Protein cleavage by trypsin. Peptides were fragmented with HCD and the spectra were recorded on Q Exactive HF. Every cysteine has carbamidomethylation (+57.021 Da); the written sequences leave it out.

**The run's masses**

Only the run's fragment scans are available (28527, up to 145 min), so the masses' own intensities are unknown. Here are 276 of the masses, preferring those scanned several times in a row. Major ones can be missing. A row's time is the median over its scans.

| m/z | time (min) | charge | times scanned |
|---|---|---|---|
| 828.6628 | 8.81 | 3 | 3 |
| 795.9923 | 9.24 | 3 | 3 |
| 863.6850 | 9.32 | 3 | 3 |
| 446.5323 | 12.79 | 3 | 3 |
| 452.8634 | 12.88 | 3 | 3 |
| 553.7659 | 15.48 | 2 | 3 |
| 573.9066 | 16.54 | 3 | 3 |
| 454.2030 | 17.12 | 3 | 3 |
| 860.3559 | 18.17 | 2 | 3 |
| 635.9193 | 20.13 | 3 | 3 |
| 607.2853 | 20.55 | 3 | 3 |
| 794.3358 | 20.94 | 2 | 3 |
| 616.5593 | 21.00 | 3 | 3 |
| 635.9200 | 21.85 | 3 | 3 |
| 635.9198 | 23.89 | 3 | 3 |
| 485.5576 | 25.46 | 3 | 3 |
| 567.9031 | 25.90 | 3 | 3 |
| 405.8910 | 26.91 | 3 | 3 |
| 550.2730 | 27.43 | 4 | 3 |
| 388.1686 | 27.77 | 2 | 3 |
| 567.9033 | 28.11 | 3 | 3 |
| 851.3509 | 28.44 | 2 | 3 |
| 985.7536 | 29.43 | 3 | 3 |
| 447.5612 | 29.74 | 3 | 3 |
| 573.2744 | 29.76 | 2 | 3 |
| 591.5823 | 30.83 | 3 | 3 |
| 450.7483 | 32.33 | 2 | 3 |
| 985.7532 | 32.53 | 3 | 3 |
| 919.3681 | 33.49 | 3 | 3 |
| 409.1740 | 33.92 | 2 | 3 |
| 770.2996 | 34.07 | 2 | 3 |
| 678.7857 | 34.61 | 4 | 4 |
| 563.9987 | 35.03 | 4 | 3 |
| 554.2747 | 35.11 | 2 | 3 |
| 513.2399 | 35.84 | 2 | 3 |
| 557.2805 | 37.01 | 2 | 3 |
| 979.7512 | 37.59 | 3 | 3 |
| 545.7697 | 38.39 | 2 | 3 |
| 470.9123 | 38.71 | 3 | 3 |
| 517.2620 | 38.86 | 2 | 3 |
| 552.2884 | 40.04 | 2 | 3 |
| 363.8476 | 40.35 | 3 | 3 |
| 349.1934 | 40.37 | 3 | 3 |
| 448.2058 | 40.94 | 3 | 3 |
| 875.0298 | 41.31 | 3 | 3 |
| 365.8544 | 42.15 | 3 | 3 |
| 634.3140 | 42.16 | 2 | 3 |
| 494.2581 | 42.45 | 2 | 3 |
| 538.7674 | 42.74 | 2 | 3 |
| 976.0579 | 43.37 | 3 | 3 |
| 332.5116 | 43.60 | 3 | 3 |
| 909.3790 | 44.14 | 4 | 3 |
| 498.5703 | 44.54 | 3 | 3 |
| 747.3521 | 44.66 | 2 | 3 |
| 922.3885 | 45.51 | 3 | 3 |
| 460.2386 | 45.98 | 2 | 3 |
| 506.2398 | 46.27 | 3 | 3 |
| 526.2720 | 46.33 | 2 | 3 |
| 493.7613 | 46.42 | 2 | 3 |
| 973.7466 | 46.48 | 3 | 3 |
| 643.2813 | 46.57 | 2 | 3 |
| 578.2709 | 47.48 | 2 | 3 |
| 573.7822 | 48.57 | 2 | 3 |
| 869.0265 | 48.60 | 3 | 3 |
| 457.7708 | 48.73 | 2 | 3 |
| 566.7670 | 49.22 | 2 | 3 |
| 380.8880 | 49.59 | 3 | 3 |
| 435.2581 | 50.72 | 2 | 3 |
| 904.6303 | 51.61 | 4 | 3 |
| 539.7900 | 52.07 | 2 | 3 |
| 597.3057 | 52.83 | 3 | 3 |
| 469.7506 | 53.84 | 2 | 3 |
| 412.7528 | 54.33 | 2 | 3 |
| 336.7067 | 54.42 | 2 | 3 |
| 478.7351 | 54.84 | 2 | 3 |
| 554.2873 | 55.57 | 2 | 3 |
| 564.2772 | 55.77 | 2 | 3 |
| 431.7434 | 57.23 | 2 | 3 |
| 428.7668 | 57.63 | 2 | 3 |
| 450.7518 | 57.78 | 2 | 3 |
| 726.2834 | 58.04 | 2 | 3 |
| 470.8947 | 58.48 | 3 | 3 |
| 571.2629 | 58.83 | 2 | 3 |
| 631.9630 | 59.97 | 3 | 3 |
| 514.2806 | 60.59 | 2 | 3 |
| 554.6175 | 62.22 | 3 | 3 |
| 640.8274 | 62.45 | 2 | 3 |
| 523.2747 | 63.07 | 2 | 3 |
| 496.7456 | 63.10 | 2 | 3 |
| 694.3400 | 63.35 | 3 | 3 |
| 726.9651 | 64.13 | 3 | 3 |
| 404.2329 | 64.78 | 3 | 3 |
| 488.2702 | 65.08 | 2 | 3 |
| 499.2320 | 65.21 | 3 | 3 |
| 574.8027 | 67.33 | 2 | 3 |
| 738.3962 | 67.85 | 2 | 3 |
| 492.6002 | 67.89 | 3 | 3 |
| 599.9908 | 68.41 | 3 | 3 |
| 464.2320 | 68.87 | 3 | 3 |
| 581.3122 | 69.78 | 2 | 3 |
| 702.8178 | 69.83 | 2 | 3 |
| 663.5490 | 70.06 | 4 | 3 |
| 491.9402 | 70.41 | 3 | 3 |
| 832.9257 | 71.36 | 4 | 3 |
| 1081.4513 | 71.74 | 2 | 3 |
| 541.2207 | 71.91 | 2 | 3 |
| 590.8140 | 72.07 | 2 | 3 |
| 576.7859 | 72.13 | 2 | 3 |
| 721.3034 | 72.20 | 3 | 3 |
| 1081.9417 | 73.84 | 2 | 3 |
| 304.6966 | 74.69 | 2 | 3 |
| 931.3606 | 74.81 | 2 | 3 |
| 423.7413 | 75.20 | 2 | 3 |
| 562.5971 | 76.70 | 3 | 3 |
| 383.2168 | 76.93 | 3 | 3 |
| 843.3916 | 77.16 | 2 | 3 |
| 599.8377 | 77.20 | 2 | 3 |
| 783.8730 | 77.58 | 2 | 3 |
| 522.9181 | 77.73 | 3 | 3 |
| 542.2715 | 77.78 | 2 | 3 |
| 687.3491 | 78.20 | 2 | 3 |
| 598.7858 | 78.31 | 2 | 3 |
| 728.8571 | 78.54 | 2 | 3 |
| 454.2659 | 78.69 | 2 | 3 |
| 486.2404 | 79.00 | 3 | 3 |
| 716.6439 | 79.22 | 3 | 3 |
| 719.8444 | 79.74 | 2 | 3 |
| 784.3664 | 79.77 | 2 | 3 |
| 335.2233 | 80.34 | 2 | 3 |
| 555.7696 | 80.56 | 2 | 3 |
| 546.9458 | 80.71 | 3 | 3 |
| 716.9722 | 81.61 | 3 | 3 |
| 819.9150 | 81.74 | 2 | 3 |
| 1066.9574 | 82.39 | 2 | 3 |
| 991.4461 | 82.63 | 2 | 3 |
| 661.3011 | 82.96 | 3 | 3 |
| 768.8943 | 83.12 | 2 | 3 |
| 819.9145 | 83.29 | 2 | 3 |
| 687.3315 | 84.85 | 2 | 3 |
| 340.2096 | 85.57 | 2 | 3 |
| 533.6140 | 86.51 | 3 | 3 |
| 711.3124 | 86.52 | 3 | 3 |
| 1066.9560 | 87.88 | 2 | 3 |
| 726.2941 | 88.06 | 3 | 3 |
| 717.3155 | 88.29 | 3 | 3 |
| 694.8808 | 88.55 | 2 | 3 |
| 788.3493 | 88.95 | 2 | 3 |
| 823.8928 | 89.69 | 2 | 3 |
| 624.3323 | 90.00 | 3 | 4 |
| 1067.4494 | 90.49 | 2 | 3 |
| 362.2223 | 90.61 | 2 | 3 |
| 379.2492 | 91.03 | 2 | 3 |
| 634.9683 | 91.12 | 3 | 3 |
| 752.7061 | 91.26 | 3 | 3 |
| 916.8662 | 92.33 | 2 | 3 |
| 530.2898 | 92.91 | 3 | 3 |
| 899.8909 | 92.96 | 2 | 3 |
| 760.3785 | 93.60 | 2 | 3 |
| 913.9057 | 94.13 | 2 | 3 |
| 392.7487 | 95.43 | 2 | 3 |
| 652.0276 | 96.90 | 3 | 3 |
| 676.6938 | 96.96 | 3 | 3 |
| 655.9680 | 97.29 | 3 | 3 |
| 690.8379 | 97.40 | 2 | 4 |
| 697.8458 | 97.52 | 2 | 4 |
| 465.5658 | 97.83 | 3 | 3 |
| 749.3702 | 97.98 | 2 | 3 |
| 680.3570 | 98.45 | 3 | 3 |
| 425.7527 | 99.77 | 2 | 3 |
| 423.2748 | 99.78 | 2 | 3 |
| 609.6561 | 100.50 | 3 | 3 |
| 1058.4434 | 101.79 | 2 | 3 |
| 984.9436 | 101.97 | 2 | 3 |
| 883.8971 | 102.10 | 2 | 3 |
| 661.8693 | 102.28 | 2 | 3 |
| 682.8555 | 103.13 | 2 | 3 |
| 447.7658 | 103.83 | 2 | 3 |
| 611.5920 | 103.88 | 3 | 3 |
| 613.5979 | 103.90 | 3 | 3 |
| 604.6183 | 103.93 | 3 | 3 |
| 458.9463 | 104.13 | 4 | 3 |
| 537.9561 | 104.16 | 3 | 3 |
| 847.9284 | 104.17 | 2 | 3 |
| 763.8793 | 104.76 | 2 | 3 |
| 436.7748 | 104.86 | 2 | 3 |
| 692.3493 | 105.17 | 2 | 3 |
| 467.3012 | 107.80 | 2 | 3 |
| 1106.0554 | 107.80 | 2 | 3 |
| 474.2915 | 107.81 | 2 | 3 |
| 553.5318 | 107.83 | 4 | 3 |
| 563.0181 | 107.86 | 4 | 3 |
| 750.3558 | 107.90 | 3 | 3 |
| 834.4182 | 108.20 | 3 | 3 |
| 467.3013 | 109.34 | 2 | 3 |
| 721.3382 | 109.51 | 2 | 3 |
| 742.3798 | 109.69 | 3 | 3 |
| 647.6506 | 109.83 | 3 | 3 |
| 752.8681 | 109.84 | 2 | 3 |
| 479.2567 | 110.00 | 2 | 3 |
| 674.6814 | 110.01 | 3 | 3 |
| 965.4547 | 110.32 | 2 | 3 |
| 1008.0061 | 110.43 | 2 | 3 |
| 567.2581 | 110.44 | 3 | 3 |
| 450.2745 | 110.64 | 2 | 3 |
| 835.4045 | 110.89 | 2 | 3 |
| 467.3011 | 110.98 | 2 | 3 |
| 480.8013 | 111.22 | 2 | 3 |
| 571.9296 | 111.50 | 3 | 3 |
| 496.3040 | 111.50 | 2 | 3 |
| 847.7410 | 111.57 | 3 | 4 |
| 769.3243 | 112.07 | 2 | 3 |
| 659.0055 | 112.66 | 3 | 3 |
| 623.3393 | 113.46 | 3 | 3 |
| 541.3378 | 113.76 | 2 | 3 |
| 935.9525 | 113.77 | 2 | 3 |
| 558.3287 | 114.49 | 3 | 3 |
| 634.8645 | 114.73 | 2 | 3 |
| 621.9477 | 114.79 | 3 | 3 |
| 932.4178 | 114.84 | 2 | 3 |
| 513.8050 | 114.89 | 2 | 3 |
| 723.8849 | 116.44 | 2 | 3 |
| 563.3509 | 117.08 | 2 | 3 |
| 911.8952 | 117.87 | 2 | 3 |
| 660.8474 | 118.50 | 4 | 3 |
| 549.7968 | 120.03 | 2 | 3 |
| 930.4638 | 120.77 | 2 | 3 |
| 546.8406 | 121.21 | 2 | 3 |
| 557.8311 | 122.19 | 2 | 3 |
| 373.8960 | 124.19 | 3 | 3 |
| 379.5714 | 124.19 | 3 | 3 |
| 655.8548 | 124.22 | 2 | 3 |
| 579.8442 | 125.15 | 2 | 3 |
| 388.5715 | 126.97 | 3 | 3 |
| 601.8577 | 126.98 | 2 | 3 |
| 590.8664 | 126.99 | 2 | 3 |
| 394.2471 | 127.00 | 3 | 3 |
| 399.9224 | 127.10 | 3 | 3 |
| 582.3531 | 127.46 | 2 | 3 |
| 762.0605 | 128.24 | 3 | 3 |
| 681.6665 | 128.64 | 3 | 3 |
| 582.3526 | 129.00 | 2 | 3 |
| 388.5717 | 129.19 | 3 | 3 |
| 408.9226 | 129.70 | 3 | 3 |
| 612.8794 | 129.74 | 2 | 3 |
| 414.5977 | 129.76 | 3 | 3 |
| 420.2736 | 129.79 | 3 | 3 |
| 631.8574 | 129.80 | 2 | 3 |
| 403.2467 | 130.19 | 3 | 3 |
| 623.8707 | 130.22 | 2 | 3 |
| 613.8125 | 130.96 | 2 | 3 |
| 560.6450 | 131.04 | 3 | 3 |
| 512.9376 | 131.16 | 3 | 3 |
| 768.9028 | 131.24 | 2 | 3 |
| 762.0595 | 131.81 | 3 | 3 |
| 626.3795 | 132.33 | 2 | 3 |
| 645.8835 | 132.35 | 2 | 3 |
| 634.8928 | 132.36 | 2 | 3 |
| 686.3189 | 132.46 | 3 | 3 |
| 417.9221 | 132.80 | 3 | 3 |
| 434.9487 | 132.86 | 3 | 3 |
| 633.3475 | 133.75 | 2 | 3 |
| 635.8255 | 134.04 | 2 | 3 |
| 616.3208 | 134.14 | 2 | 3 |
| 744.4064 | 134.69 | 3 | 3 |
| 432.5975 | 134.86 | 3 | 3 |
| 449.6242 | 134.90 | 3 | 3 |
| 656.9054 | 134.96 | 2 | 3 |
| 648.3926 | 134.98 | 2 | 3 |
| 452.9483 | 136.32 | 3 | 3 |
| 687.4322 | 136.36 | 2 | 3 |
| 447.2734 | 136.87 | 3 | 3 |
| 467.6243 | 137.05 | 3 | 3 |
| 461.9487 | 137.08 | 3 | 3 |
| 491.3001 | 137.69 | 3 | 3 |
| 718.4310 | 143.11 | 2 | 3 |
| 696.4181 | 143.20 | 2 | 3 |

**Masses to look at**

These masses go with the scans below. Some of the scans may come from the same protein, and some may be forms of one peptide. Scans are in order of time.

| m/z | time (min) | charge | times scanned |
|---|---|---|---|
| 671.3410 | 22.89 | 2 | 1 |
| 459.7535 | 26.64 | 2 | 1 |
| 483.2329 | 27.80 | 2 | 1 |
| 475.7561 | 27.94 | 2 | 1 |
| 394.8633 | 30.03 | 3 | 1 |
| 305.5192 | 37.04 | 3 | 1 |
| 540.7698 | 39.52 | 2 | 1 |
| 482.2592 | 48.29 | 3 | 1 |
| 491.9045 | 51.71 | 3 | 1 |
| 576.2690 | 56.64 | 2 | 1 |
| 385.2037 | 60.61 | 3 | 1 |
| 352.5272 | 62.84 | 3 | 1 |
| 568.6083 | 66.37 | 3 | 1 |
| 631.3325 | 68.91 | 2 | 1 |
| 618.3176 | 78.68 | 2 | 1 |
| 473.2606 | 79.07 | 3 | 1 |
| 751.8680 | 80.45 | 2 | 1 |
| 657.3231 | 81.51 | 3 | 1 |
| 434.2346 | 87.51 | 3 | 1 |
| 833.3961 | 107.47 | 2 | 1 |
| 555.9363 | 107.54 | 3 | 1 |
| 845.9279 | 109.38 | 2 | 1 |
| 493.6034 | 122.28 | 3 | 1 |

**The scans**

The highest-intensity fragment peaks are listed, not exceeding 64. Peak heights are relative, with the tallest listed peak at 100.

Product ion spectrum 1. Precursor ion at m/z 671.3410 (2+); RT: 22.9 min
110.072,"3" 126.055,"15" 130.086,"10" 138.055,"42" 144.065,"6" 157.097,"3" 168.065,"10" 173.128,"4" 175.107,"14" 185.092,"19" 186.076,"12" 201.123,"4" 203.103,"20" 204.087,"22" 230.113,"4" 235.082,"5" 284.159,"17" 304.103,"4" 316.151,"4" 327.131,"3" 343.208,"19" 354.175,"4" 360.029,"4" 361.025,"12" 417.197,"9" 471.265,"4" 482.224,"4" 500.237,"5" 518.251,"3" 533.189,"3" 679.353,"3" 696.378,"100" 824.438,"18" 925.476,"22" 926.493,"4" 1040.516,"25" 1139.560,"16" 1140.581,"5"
Peptide: TTVDTQPQQPAR
Confidence in the match: 99%
Annotated peaks:
ion	m/z
y6+	696.378
y9+	1040.516
y8+	925.476
b2+	203.103
b2-H2O+	185.092
y3+	343.208
y7+	824.438
b3-H2O+	284.159
a2+	175.107
b4+	417.197
b5-H2O+	500.237
TQ internal	230.113
y4+	471.265
TV internal	201.123
QPQ internal	354.175
TVD internal	316.151
TV-CO internal	173.128
y6-NH3+	679.353
b5+	518.251

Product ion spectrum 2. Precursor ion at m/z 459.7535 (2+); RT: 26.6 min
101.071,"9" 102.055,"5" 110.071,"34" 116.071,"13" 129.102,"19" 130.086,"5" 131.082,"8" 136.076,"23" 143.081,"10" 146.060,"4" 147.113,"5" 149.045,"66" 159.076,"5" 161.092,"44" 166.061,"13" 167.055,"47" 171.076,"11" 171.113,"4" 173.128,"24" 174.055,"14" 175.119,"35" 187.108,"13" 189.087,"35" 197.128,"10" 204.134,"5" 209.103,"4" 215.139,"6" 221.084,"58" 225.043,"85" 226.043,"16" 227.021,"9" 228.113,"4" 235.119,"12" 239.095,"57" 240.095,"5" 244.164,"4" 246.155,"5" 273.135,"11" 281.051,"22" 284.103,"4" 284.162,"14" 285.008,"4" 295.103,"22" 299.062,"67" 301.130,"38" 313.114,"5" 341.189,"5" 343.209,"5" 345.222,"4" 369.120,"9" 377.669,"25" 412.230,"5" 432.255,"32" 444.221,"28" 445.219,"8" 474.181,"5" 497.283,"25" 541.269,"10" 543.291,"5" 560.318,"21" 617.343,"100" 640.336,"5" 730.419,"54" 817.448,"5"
Peptide: TSLGQSVAR
Confidence in the match: 99%
Annotated peaks:
ion	m/z
y6+	617.343
y7+	730.419
a2+	161.092
y1+	175.119
b2+	189.087
y4+	432.255
y5+	560.318
b3-H2O+	284.162
b2-H2O+	171.076
imm. Q	101.071
y2+	246.155
y5-NH3+	543.291
y8+	817.448
y3+	345.222

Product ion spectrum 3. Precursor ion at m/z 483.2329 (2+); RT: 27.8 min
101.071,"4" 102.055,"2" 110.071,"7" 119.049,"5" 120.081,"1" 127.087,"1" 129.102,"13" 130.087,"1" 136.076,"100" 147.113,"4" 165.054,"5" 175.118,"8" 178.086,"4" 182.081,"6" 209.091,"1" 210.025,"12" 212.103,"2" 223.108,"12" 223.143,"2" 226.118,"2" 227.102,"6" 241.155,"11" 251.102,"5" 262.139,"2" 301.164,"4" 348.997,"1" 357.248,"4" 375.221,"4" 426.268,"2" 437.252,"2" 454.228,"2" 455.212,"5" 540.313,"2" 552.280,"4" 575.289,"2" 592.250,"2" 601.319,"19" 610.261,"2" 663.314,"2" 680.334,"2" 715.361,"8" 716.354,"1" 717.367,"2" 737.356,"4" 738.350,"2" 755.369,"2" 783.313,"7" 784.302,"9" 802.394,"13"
Peptide: YSNPELDK
Confidence in the match: 99%
Annotated peaks:
ion	m/z
imm. Y	136.076
y5+	601.319
y1-H2O+	129.102
y7+	802.394
a2+	223.108
y6+	715.361
PE internal	227.102
b2+	251.102
PELD internal	455.212
y3+	375.221
y1+	147.113
y5++	301.164
imm. E	102.055
y2+	262.139
NPEL internal	454.228
NP internal	212.103
PE-H2O internal	209.091
y1-NH3+	130.087

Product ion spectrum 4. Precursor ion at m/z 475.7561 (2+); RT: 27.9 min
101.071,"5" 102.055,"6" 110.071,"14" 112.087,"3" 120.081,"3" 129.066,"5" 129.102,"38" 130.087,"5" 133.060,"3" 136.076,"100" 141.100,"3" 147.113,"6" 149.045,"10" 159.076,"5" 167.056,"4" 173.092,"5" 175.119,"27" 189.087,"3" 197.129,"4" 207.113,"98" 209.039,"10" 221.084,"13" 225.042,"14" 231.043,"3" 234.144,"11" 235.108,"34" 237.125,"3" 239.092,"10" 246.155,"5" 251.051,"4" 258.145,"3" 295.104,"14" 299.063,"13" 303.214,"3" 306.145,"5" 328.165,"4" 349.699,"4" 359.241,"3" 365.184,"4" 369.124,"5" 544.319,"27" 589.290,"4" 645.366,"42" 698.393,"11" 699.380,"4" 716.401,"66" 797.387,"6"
Peptide: AYATGQIAR
Confidence in the match: 99%
Annotated peaks:
ion	m/z
imm. Y	136.076
a2+	207.113
y7+	716.401
y6+	645.366
b2+	235.108
y5+	544.319
y1+	175.119
y7-H2O+	698.393
imm. Q	101.071
AT internal	173.092
y2+	246.155
TG internal	159.076
b3+	306.145
y7-H2O++	349.699
y7-NH3+	699.380
y3+	359.241
imm. R-NH3	112.087

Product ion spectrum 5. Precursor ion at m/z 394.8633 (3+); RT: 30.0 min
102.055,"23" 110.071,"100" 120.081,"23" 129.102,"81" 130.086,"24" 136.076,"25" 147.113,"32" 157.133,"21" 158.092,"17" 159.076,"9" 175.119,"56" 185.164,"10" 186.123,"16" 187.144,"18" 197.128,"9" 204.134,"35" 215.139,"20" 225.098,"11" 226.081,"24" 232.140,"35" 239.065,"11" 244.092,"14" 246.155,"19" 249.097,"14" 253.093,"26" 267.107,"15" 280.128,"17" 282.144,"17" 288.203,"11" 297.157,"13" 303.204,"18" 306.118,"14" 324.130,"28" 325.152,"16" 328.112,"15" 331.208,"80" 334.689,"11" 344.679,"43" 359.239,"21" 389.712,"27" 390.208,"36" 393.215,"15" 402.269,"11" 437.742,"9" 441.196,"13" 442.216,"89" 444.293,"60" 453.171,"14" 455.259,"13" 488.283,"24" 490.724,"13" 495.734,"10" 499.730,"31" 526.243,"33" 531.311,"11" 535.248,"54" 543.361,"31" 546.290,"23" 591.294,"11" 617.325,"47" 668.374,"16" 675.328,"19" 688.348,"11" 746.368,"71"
Peptide: LADHEEELAR
Confidence in the match: 99%
Annotated peaks:
ion	m/z
imm. H	110.071
y7++	442.216
y6+	746.368
y1+	175.119
y9++	535.248
y5+	617.325
y9-H2O++	526.243
y8++	499.730
ADH internal	324.130
y4+	488.283
imm. E	102.055
y3+	359.239
a2+	157.133
y2+	246.155
b3-H2O+	282.144
y1-NH3+	158.092
ADHE internal	453.171
y8-H2O++	490.724
b9-H2O++	495.734

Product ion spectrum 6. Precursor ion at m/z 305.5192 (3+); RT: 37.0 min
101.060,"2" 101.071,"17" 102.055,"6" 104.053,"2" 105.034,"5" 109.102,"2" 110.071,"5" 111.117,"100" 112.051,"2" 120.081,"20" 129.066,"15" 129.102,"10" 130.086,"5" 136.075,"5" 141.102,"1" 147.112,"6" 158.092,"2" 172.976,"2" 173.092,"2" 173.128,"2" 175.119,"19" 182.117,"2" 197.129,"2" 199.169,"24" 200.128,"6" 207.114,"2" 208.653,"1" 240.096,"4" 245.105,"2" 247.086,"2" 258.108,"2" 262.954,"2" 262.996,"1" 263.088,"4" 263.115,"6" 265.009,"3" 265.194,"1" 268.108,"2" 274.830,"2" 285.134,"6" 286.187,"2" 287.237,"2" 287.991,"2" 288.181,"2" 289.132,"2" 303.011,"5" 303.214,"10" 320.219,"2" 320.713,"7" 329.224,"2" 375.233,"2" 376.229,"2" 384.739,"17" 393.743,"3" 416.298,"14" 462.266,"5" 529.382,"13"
Peptide: GAEQILKR
Confidence in the match: 99%
Annotated peaks:
ion	m/z
y1+	175.119
a2+	101.071
y6-H2O++	384.739
b2+	129.066
y3+	416.298
y4+	529.382
y2+	303.214
y5-NH3++	320.713
imm. E	102.055
b3-H2O+	240.096
y6++	393.743
y5++	329.224
y1-NH3+	158.092
y2-NH3+	286.187
b3+	258.108
y3++	208.653
y4++	265.194

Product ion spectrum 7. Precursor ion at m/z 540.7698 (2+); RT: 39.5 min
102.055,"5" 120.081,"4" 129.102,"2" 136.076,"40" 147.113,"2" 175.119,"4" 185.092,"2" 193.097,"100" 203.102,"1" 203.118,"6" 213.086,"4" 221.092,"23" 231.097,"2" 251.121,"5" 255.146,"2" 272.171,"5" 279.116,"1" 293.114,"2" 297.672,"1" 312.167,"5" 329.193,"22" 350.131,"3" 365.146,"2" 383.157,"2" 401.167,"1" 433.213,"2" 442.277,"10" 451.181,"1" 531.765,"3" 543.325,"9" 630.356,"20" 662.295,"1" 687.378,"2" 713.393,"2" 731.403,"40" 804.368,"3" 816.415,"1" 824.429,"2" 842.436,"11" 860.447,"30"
Peptide: GYETSTLGPR
Confidence in the match: 99%
Annotated peaks:
ion	m/z
a2+	193.097
imm. Y	136.076
y7+	731.403
y8+	860.447
b2+	221.092
y3+	329.193
y6+	630.356
y8-H2O+	842.436
y4+	442.277
y5+	543.325
imm. E	102.055
y3-NH3+	312.167
y2+	272.171
y1+	175.119
ET-H2O internal	213.086
precursor-H2O++	531.765
b3+	350.131
y2-NH3+	255.146
y7-H2O+	713.393
YE internal	293.114
ET internal	231.097
b4+	451.181
ET-CO internal	203.102

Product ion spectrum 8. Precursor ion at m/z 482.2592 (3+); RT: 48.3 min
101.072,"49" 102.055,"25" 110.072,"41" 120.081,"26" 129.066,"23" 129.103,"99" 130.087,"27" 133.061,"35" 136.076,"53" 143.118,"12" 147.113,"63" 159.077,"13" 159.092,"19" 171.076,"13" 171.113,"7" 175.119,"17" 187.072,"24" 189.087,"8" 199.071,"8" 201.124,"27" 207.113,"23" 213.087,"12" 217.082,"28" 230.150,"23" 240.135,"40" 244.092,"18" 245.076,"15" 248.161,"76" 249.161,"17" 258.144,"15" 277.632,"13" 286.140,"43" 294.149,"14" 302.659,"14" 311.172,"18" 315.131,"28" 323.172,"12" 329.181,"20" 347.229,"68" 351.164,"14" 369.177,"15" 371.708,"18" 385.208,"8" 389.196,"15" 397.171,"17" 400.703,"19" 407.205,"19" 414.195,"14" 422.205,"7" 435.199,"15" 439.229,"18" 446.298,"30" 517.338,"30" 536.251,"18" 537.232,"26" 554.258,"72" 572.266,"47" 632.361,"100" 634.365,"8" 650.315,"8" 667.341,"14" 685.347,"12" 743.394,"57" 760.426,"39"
Peptide: EKAQDLQDAVVTK
Confidence in the match: 99%
Annotated peaks:
ion	m/z
y6+	632.361
y1-H2O+	129.103
y2+	248.161
b5-H2O+	554.258
y3+	347.229
y1+	147.113
y7-NH3+	743.394
imm. Q	101.072
b5+	572.266
DAV internal	286.140
b2-H2O+	240.135
y7+	760.426
y4+	446.298
y5+	517.338
AQD internal	315.131
VT internal	201.124
y1-NH3+	130.087
a1+	102.055
DA internal	187.072
a2+	230.150
b3+	329.181
b7++	407.205
QD internal	244.092
b3-H2O+	311.172
b4-H2O+	439.229
y7-H2O++	371.708
b2+	258.144
QDAV internal	414.195
b6-H2O+	667.341
b5-H2O++	277.632
DA-CO internal	159.077
b6+	685.347
AV-CO internal	143.118
DAVV internal	385.208
AV internal	171.113

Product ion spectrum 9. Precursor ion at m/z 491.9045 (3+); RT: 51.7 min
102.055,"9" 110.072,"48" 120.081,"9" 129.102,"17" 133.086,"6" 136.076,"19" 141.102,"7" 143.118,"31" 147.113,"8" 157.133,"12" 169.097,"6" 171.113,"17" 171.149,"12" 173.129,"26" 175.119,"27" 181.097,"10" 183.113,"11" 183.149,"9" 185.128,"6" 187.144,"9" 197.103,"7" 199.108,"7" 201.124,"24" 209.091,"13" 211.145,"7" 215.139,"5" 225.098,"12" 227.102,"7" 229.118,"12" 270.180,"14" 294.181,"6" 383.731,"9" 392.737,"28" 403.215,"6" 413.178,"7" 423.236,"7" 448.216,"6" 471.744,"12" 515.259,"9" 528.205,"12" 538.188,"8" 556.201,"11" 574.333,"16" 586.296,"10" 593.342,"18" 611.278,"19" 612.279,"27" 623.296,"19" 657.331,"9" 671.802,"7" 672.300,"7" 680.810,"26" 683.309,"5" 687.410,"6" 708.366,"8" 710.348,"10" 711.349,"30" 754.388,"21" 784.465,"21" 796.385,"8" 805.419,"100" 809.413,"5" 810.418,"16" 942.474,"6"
Peptide: IDSESHPDYAALR
Confidence in the match: 99%
Annotated peaks:
ion	m/z
y7+	805.419
imm. H	110.072
y1+	175.119
y12++	680.810
a2+	201.124
imm. Y	136.076
y11++	623.296
y5+	593.342
y8++	471.744
b2+	229.118
y9++	515.259
imm. E	102.055
y6+	708.366
y12-NH3++	672.300
y12-H2O++	671.802
y7++	403.215
y8+	942.474

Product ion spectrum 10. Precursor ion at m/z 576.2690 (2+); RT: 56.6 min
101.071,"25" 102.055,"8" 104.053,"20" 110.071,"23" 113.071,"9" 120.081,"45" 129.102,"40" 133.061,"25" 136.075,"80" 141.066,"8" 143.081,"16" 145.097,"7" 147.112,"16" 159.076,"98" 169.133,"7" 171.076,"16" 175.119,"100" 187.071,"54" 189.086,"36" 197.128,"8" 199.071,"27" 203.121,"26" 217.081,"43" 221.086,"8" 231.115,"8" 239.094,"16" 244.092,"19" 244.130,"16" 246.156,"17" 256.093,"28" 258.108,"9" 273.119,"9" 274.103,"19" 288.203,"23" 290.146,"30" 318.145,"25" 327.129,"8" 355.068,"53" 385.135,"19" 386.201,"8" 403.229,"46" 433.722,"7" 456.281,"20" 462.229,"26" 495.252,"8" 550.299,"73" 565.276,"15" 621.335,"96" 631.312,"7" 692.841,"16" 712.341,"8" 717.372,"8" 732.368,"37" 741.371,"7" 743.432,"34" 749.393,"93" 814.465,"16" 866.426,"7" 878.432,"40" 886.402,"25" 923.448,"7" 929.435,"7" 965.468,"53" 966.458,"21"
Peptide: DASEQAFLDR
Confidence in the match: 99%
Annotated peaks:
ion	m/z
y1+	175.119
a2+	159.076
y5+	621.335
y6+	749.393
y4+	550.299
b2+	187.071
y8+	965.468
y3+	403.229
imm. F	120.081
SE internal	217.081
y7+	878.432
y6-NH3+	732.368
SE-CO internal	189.086
y2+	290.146
b3-H2O+	256.093
SE-H2O internal	199.071
imm. Q	101.071
b4-H2O+	385.135
b3+	274.103
EQ internal	258.108
y2-NH3+	273.119
imm. E	102.055
y3-NH3+	386.201

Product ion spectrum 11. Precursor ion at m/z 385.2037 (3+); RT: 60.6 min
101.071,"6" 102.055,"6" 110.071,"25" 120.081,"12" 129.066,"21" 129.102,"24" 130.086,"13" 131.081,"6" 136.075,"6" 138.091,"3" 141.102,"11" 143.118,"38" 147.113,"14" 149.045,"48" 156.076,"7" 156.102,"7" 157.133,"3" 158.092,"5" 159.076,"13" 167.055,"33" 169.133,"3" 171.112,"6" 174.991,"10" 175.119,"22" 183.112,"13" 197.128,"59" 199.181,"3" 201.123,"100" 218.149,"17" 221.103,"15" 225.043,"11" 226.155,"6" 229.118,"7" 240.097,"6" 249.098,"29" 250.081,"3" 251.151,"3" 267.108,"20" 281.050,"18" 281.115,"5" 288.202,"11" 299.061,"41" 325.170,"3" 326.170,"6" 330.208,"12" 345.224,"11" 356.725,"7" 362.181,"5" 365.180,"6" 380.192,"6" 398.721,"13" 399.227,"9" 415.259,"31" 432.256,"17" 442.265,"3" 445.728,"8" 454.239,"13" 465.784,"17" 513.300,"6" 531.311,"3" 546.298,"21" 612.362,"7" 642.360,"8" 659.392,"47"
Peptide: DLEHLNSGIR
Confidence in the match: 99%
Annotated peaks:
ion	m/z
a2+	201.123
imm. H	110.071
y1+	175.119
y5+	546.298
y4+	432.256
y8-H2O++	454.239
y7++	398.721
y3+	345.224
y2+	288.202
y6-NH3+	642.360
b2+	229.118
LEH internal	380.192
imm. E	102.055
LEH-H2O internal	362.181
y1-NH3+	158.092

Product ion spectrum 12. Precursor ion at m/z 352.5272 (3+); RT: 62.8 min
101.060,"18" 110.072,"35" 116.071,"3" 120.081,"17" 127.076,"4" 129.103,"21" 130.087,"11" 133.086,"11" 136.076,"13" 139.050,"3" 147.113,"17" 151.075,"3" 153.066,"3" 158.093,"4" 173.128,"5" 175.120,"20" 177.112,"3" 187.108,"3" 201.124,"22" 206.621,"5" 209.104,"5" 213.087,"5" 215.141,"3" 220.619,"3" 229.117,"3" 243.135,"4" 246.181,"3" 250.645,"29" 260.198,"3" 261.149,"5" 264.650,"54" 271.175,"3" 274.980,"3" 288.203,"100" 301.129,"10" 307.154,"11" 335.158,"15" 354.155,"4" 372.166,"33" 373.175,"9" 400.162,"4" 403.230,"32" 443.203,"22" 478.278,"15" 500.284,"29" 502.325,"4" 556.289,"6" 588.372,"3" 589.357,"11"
Peptide: AYHALPDLR
Confidence in the match: 99%
Annotated peaks:
ion	m/z
y2+	288.203
imm. H	110.072
b3+	372.166
y3+	403.230
y4+	500.284
y4++	250.645
DL-CO internal	201.124
b4+	443.203
y1+	175.120
imm. Y	136.076
YH internal	301.129
b5+	556.289
HA internal	209.104
PD internal	213.087
y1-NH3+	158.093
b3-H2O+	354.155
y2-NH3+	271.175
DL internal	229.117

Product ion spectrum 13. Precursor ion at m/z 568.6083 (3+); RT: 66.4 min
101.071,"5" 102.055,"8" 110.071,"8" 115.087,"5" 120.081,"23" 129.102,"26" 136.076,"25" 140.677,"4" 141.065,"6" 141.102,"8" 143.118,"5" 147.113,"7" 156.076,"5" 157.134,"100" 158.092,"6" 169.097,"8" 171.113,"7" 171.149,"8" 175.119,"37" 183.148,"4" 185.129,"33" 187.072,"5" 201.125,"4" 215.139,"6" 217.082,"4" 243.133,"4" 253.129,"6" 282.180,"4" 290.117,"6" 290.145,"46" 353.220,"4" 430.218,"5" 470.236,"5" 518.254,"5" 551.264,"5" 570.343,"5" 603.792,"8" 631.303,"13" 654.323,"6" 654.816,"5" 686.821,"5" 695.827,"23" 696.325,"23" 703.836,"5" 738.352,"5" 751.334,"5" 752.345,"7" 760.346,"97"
Peptide: ALEESLREEEIDDR
Confidence in the match: 90%
Annotated peaks:
ion	m/z
a2+	157.134
y12++	760.346
y2+	290.145
y1+	175.119
b2+	185.129
y11++ isotope	696.325
y11++	695.827
y10++	631.303
imm. E	102.055
y1-NH3+	158.092
LE-CO internal	215.139
y12-H2O++	751.334
y4+	518.254
y11-H2O++	686.821
LE internal	243.133
ES internal	217.082
SL internal	201.125

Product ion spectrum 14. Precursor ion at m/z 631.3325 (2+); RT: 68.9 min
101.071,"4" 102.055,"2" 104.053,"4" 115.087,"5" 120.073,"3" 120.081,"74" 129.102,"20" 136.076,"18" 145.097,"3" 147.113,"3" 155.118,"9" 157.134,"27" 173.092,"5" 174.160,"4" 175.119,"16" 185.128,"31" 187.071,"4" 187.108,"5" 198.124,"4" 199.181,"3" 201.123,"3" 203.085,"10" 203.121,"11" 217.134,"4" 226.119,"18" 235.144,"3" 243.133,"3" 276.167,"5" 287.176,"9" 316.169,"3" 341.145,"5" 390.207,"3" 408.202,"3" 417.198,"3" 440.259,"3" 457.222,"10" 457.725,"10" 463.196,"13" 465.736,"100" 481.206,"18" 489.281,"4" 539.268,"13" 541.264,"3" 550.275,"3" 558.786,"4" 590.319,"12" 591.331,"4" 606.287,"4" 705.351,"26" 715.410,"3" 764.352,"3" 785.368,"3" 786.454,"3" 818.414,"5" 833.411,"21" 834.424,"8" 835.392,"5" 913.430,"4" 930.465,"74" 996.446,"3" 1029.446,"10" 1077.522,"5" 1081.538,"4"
Peptide: ALFPQDTVQSR
Confidence in the match: 99%
Annotated peaks:
ion	m/z
y8++	465.736
y8+	930.465
imm. F	120.081
b2+	185.128
a2+	157.134
y6+	705.351
y7+	833.411
PQ internal	226.119
y1+	175.119
y9++	539.268
y5+	590.319
y8-NH3++ isotope	457.725
y8-NH3++	457.222
PQD internal	341.145
y9+	1077.522
imm. Q	101.071
y8-NH3+	913.430
PQ-CO internal	198.124
y4+	489.281
y3+	390.207
PQDTV internal	541.264
y7-H2O++	408.202
TV internal	201.123

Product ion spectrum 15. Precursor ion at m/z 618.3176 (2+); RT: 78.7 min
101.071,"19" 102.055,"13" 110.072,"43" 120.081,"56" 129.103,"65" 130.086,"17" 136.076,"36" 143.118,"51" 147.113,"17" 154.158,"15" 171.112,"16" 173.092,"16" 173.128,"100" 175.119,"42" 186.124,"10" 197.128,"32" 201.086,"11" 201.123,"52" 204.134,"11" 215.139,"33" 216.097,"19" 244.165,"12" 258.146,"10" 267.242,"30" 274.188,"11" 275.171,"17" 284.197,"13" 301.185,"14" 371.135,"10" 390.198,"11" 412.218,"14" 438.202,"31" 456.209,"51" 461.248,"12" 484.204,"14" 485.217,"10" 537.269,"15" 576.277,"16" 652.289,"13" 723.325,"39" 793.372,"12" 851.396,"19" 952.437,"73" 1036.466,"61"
Peptide: GLITQADFDAGK
Confidence in the match: 99%
Annotated peaks:
ion	m/z
y9+	952.437
y1-H2O+	129.103
imm. F	120.081
a2+	143.118
y7+	723.325
y8+	851.396
imm. Q	101.071
y1-NH3+	130.086
y1+	147.113
y3+	275.171
b2+	171.112
y5+	537.269
y6+	652.289
b3+	284.197
y2+	204.134
y4+	390.198
y3-NH3+	258.146
y2-H2O+	186.124

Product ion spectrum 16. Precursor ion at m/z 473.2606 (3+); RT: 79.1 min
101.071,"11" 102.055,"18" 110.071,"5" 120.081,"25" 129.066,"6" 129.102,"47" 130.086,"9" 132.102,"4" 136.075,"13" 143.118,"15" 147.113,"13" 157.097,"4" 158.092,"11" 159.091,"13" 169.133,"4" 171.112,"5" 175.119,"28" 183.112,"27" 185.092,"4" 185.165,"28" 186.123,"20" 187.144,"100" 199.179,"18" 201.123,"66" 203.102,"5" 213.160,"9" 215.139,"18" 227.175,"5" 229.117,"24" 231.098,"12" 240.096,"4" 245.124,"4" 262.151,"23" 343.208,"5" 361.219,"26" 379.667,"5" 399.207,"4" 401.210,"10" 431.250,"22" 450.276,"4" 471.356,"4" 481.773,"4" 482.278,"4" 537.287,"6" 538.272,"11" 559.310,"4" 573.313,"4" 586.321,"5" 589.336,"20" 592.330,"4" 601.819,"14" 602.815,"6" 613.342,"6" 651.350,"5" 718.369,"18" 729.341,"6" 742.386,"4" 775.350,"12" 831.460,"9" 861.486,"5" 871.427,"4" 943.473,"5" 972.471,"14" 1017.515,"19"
Peptide: TIGKGEIEDIVSR via the M+1 peak
Confidence in the match: 99%
Annotated peaks:
ion	m/z
a2+	187.144
y1+	175.119
y3+	361.219
y2+	262.151
y5+	589.336
y9+	1017.515
imm. E	102.055
b2+	215.139
y6+	718.369
y11++	601.819
y1-NH3+	158.092
y7+	831.460
y3-H2O+	343.208
b9+	943.473
b6+	586.321
y10++	573.313
y2-NH3+	245.124

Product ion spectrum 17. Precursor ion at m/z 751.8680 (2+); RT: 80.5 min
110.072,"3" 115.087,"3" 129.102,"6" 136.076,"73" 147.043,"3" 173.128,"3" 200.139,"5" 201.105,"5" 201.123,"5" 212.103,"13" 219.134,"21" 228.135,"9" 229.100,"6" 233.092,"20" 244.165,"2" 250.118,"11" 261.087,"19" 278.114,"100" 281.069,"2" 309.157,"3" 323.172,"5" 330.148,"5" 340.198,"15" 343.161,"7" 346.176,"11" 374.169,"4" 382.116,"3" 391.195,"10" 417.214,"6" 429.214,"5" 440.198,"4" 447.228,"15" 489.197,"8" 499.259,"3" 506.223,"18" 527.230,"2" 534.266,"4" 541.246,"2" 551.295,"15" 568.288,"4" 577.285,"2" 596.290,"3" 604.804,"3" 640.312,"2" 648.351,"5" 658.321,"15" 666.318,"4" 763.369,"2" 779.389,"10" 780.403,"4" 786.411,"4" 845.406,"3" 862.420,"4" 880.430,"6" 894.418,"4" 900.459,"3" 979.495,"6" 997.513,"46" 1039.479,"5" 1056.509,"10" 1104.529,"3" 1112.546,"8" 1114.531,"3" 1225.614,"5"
Peptide: YNLDPNKPNPMTV
Confidence in the match: 99%
Annotated peaks:
ion	m/z
b2+	278.114
imm. Y	136.076
y9+	997.513
y2+	219.134
b2-NH3+	261.087
b4+	506.223
y6+	658.321
PNKPN internal	551.295
PNK internal	340.198
y4+	447.228
PN internal	212.103
a2+	250.118
b9+	1056.509
b3+	391.195
NL internal	228.135
b4-NH3+	489.197
y10+	1112.546
NLD internal	343.161
y9-H2O+	979.495
PM internal	229.100
y4-H2O+	429.214
y2-H2O+	201.123
NL-CO internal	200.139
y11+	1225.614
PMT internal	330.148
b9-NH3+	1039.479
PM-CO internal	201.105
b3-NH3+	374.169
PNPM internal	440.198
y7+	786.411
y8+	900.459
y9++	499.259
b7+	845.406
y11-NH3++	604.804
PNP internal	309.157
b10++	577.285
PNPMT internal	541.246
y6-H2O+	640.312

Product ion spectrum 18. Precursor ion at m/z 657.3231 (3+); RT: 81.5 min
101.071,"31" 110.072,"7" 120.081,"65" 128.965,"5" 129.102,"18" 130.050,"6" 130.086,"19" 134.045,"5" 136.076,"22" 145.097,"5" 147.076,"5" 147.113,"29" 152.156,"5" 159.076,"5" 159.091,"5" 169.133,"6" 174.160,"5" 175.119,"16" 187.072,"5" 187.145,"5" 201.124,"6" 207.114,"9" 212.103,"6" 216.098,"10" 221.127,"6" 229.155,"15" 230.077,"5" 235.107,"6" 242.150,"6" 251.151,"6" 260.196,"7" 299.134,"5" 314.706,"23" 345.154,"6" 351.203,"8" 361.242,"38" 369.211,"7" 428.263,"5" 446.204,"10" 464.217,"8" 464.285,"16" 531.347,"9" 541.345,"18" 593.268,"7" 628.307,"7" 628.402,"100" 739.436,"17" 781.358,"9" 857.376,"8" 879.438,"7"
Peptide: FSQTFSTADDNQPAVTIK
Confidence in the match: 90%
Annotated peaks:
ion	m/z
y6+	628.402
imm. F	120.081
y3+	361.242
imm. Q	101.071
y1+	147.113
y6++	314.706
y1-NH3+	130.086
y1-H2O+	129.102
y7-NH3+	739.436
b4-H2O+	446.204
SQ internal	216.098
a2+	207.114
b7-H2O+	781.358
y5+	531.347
b4+	464.217
PAVT internal	369.211
y2+	260.196
b5-H2O+	593.268
y12-NH3++	628.307
VT internal	201.124
b2+	235.107
b3-H2O+	345.154
AD internal	187.072
DN internal	230.077
AD-CO internal	159.076

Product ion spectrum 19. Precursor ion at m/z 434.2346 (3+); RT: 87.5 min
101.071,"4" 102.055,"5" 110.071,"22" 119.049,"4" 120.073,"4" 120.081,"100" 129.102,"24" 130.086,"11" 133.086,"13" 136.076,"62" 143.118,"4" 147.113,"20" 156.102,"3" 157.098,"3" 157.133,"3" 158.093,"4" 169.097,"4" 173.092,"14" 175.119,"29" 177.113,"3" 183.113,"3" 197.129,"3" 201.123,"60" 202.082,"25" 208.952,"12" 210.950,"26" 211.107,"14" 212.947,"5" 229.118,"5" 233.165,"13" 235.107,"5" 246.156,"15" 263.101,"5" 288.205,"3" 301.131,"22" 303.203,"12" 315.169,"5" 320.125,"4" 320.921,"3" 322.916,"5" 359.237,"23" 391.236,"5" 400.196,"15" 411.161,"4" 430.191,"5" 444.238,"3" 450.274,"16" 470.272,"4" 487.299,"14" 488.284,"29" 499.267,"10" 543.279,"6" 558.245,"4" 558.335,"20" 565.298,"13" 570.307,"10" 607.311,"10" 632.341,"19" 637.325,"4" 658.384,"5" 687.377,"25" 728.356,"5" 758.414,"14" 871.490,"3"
Peptide: DISNLAEAQLAR
Confidence in the match: 99%
Annotated peaks:
ion	m/z
a2+	201.123
y1+	175.119
y6+	687.377
y3+	359.237
y5+	558.335
y2+	246.156
b2-H2O+	211.107
y4+	487.299
y7+	758.414
b5+	543.279
b2+	229.118
b4+	430.191
ISN internal	315.169
imm. E	102.055
imm. Q	101.071
y4-NH3+	470.272
y1-NH3+	158.093
y8+	871.490

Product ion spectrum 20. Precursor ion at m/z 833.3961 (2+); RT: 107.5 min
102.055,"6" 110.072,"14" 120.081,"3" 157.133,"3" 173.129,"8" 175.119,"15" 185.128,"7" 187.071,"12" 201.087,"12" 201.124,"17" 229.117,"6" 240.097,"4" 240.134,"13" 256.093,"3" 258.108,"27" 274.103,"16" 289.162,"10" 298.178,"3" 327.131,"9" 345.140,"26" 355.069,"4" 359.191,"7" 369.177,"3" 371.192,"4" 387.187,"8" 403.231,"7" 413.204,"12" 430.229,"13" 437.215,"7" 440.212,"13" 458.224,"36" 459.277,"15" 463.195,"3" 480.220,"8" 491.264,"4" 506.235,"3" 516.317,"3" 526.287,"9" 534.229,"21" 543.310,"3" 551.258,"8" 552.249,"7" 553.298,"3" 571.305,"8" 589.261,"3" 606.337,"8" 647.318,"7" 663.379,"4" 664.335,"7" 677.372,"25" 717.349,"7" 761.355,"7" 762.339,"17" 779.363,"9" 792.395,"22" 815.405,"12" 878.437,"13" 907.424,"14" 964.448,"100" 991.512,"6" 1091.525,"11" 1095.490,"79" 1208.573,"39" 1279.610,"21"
Peptide: LSGEALMGDDAFGINR
Confidence in the match: 99%
Annotated peaks:
ion	m/z
y9+	964.448
y10+	1095.490
y11+	1208.573
b5+	458.224
GEA internal	258.108
SGEA internal	345.140
y6+	677.372
y7+	792.395
y12+	1279.610
b2+	201.124
SGE internal	274.103
y1+	175.119
y8+	907.424
a5+	430.229
b5-H2O+	440.212
b3-H2O+	240.134
EA internal	201.087
GE internal	187.071
y2+	289.162
b4+	387.187
b6+	571.305
y5+	606.337
a2+	173.129
a4+	359.191
AL internal	185.128
imm. E	102.055
GEA-H2O internal	240.097
GEAL internal	371.192
imm. F	120.081
AL-CO internal	157.133
b4-H2O+	369.177
b6-H2O+	553.298
a6+	543.310
SGE-H2O internal	256.093

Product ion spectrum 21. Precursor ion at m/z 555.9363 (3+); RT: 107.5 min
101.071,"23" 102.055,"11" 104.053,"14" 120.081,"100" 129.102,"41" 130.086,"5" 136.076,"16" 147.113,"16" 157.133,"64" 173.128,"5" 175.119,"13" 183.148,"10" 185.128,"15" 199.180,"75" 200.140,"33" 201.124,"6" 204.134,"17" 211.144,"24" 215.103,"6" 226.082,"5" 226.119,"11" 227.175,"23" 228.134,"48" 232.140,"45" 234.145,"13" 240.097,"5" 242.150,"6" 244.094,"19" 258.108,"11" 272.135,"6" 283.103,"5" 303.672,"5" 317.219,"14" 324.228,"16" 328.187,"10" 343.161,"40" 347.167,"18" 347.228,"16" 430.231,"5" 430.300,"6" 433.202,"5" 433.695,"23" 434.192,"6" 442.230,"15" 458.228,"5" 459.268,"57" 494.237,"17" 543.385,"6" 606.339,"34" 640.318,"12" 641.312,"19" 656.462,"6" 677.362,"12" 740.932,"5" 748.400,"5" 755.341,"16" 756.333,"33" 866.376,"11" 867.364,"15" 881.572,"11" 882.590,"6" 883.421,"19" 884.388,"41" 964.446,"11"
Same neutral mass as scan 20, at another charge and at about the same time. Recurring here: scan 20's b2+, b5+, y1+, y5+, y6+ and y9+.
Peptide: LSGEALMGDDAFGINR
Confidence in the match: 99%
Annotated peaks:
ion	m/z
imm. F	120.081
y4+	459.268
y5+	606.339
imm. M	104.053
y1+	175.119
y6+	677.362
y12++	640.318
y9+	964.446
imm. E	102.055
GEA internal	258.108
b2+	201.124
y2-NH3+	272.135
y5++	303.672
GEA-H2O internal	240.097
a5+	430.231
a2+	173.128
b5+	458.228

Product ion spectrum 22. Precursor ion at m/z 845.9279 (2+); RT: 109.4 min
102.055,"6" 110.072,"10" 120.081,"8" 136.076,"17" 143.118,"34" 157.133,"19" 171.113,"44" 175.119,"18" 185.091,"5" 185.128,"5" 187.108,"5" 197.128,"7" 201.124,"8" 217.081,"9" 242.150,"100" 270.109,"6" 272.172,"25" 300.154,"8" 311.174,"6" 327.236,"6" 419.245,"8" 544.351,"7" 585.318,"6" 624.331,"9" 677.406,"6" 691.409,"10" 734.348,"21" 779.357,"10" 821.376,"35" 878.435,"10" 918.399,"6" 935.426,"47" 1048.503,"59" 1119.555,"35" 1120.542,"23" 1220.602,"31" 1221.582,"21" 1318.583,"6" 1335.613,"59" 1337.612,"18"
Peptide: GLAIDTALNSGEEFPR via the M+1 peak
Confidence in the match: 99%
Annotated peaks:
ion	m/z
b3+	242.150
y12+	1335.613
y9+	1048.503
y8+	935.426
b2+	171.113
y7+	821.376
y10+	1119.555
a2+	143.118
y11+	1220.602
y2+	272.172
y6+	734.348
LA-CO internal	157.133
y1+	175.119
b7-H2O+	624.331
DT internal	217.081
AID internal	300.154
y3+	419.245
imm. F	120.081
y12-NH3+	1318.583
y8-NH3+	918.399
imm. E	102.055
LA internal	185.128

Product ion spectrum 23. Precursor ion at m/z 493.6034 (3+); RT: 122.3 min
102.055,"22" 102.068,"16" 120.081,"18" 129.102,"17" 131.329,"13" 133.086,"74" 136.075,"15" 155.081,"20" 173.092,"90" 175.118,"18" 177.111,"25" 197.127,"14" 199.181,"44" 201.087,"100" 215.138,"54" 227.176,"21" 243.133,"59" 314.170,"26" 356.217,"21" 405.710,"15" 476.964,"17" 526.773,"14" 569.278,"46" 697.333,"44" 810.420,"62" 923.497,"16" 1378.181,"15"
Peptide: AELLEILQDAHAR
Confidence in the match: 99%
Annotated peaks:
ion	m/z
b2+	201.087
a2+	173.092
y7+	810.420
EL internal	243.133
EL-CO internal	215.138
y5+	569.278
y6+	697.333
LL-CO internal	199.181
b3+	314.170
imm. E	102.055
ELL internal	356.217
LL internal	227.176
y1+	175.118
y8+	923.497
y7++	405.710
y9++	526.773

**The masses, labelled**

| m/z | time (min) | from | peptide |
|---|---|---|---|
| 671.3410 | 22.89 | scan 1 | TTVDTQPQQPAR |
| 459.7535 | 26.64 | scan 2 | TSLGQSVAR |
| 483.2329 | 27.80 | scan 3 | YSNPELDK |
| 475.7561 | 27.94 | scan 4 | AYATGQIAR |
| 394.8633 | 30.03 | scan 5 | LADHEEELAR |
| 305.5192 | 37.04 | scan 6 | GAEQILKR |
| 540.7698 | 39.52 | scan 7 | GYETSTLGPR |
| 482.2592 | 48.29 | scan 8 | EKAQDLQDAVVTK |
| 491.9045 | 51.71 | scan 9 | IDSESHPDYAALR |
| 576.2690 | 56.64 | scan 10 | DASEQAFLDR |
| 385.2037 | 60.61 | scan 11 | DLEHLNSGIR |
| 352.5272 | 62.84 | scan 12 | AYHALPDLR |
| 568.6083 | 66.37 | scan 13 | ALEESLREEEIDDR |
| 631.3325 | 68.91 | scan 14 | ALFPQDTVQSR |
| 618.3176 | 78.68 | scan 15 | GLITQADFDAGK |
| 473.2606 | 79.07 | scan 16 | TIGKGEIEDIVSR via the M+1 peak |
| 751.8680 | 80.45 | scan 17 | YNLDPNKPNPMTV |
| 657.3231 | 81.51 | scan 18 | FSQTFSTADDNQPAVTIK |
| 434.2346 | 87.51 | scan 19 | DISNLAEAQLAR |
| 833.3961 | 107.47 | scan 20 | LSGEALMGDDAFGINR |
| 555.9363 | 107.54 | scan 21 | LSGEALMGDDAFGINR |
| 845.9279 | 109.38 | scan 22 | GLAIDTALNSGEEFPR via the M+1 peak |
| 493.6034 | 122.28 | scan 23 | AELLEILQDAHAR |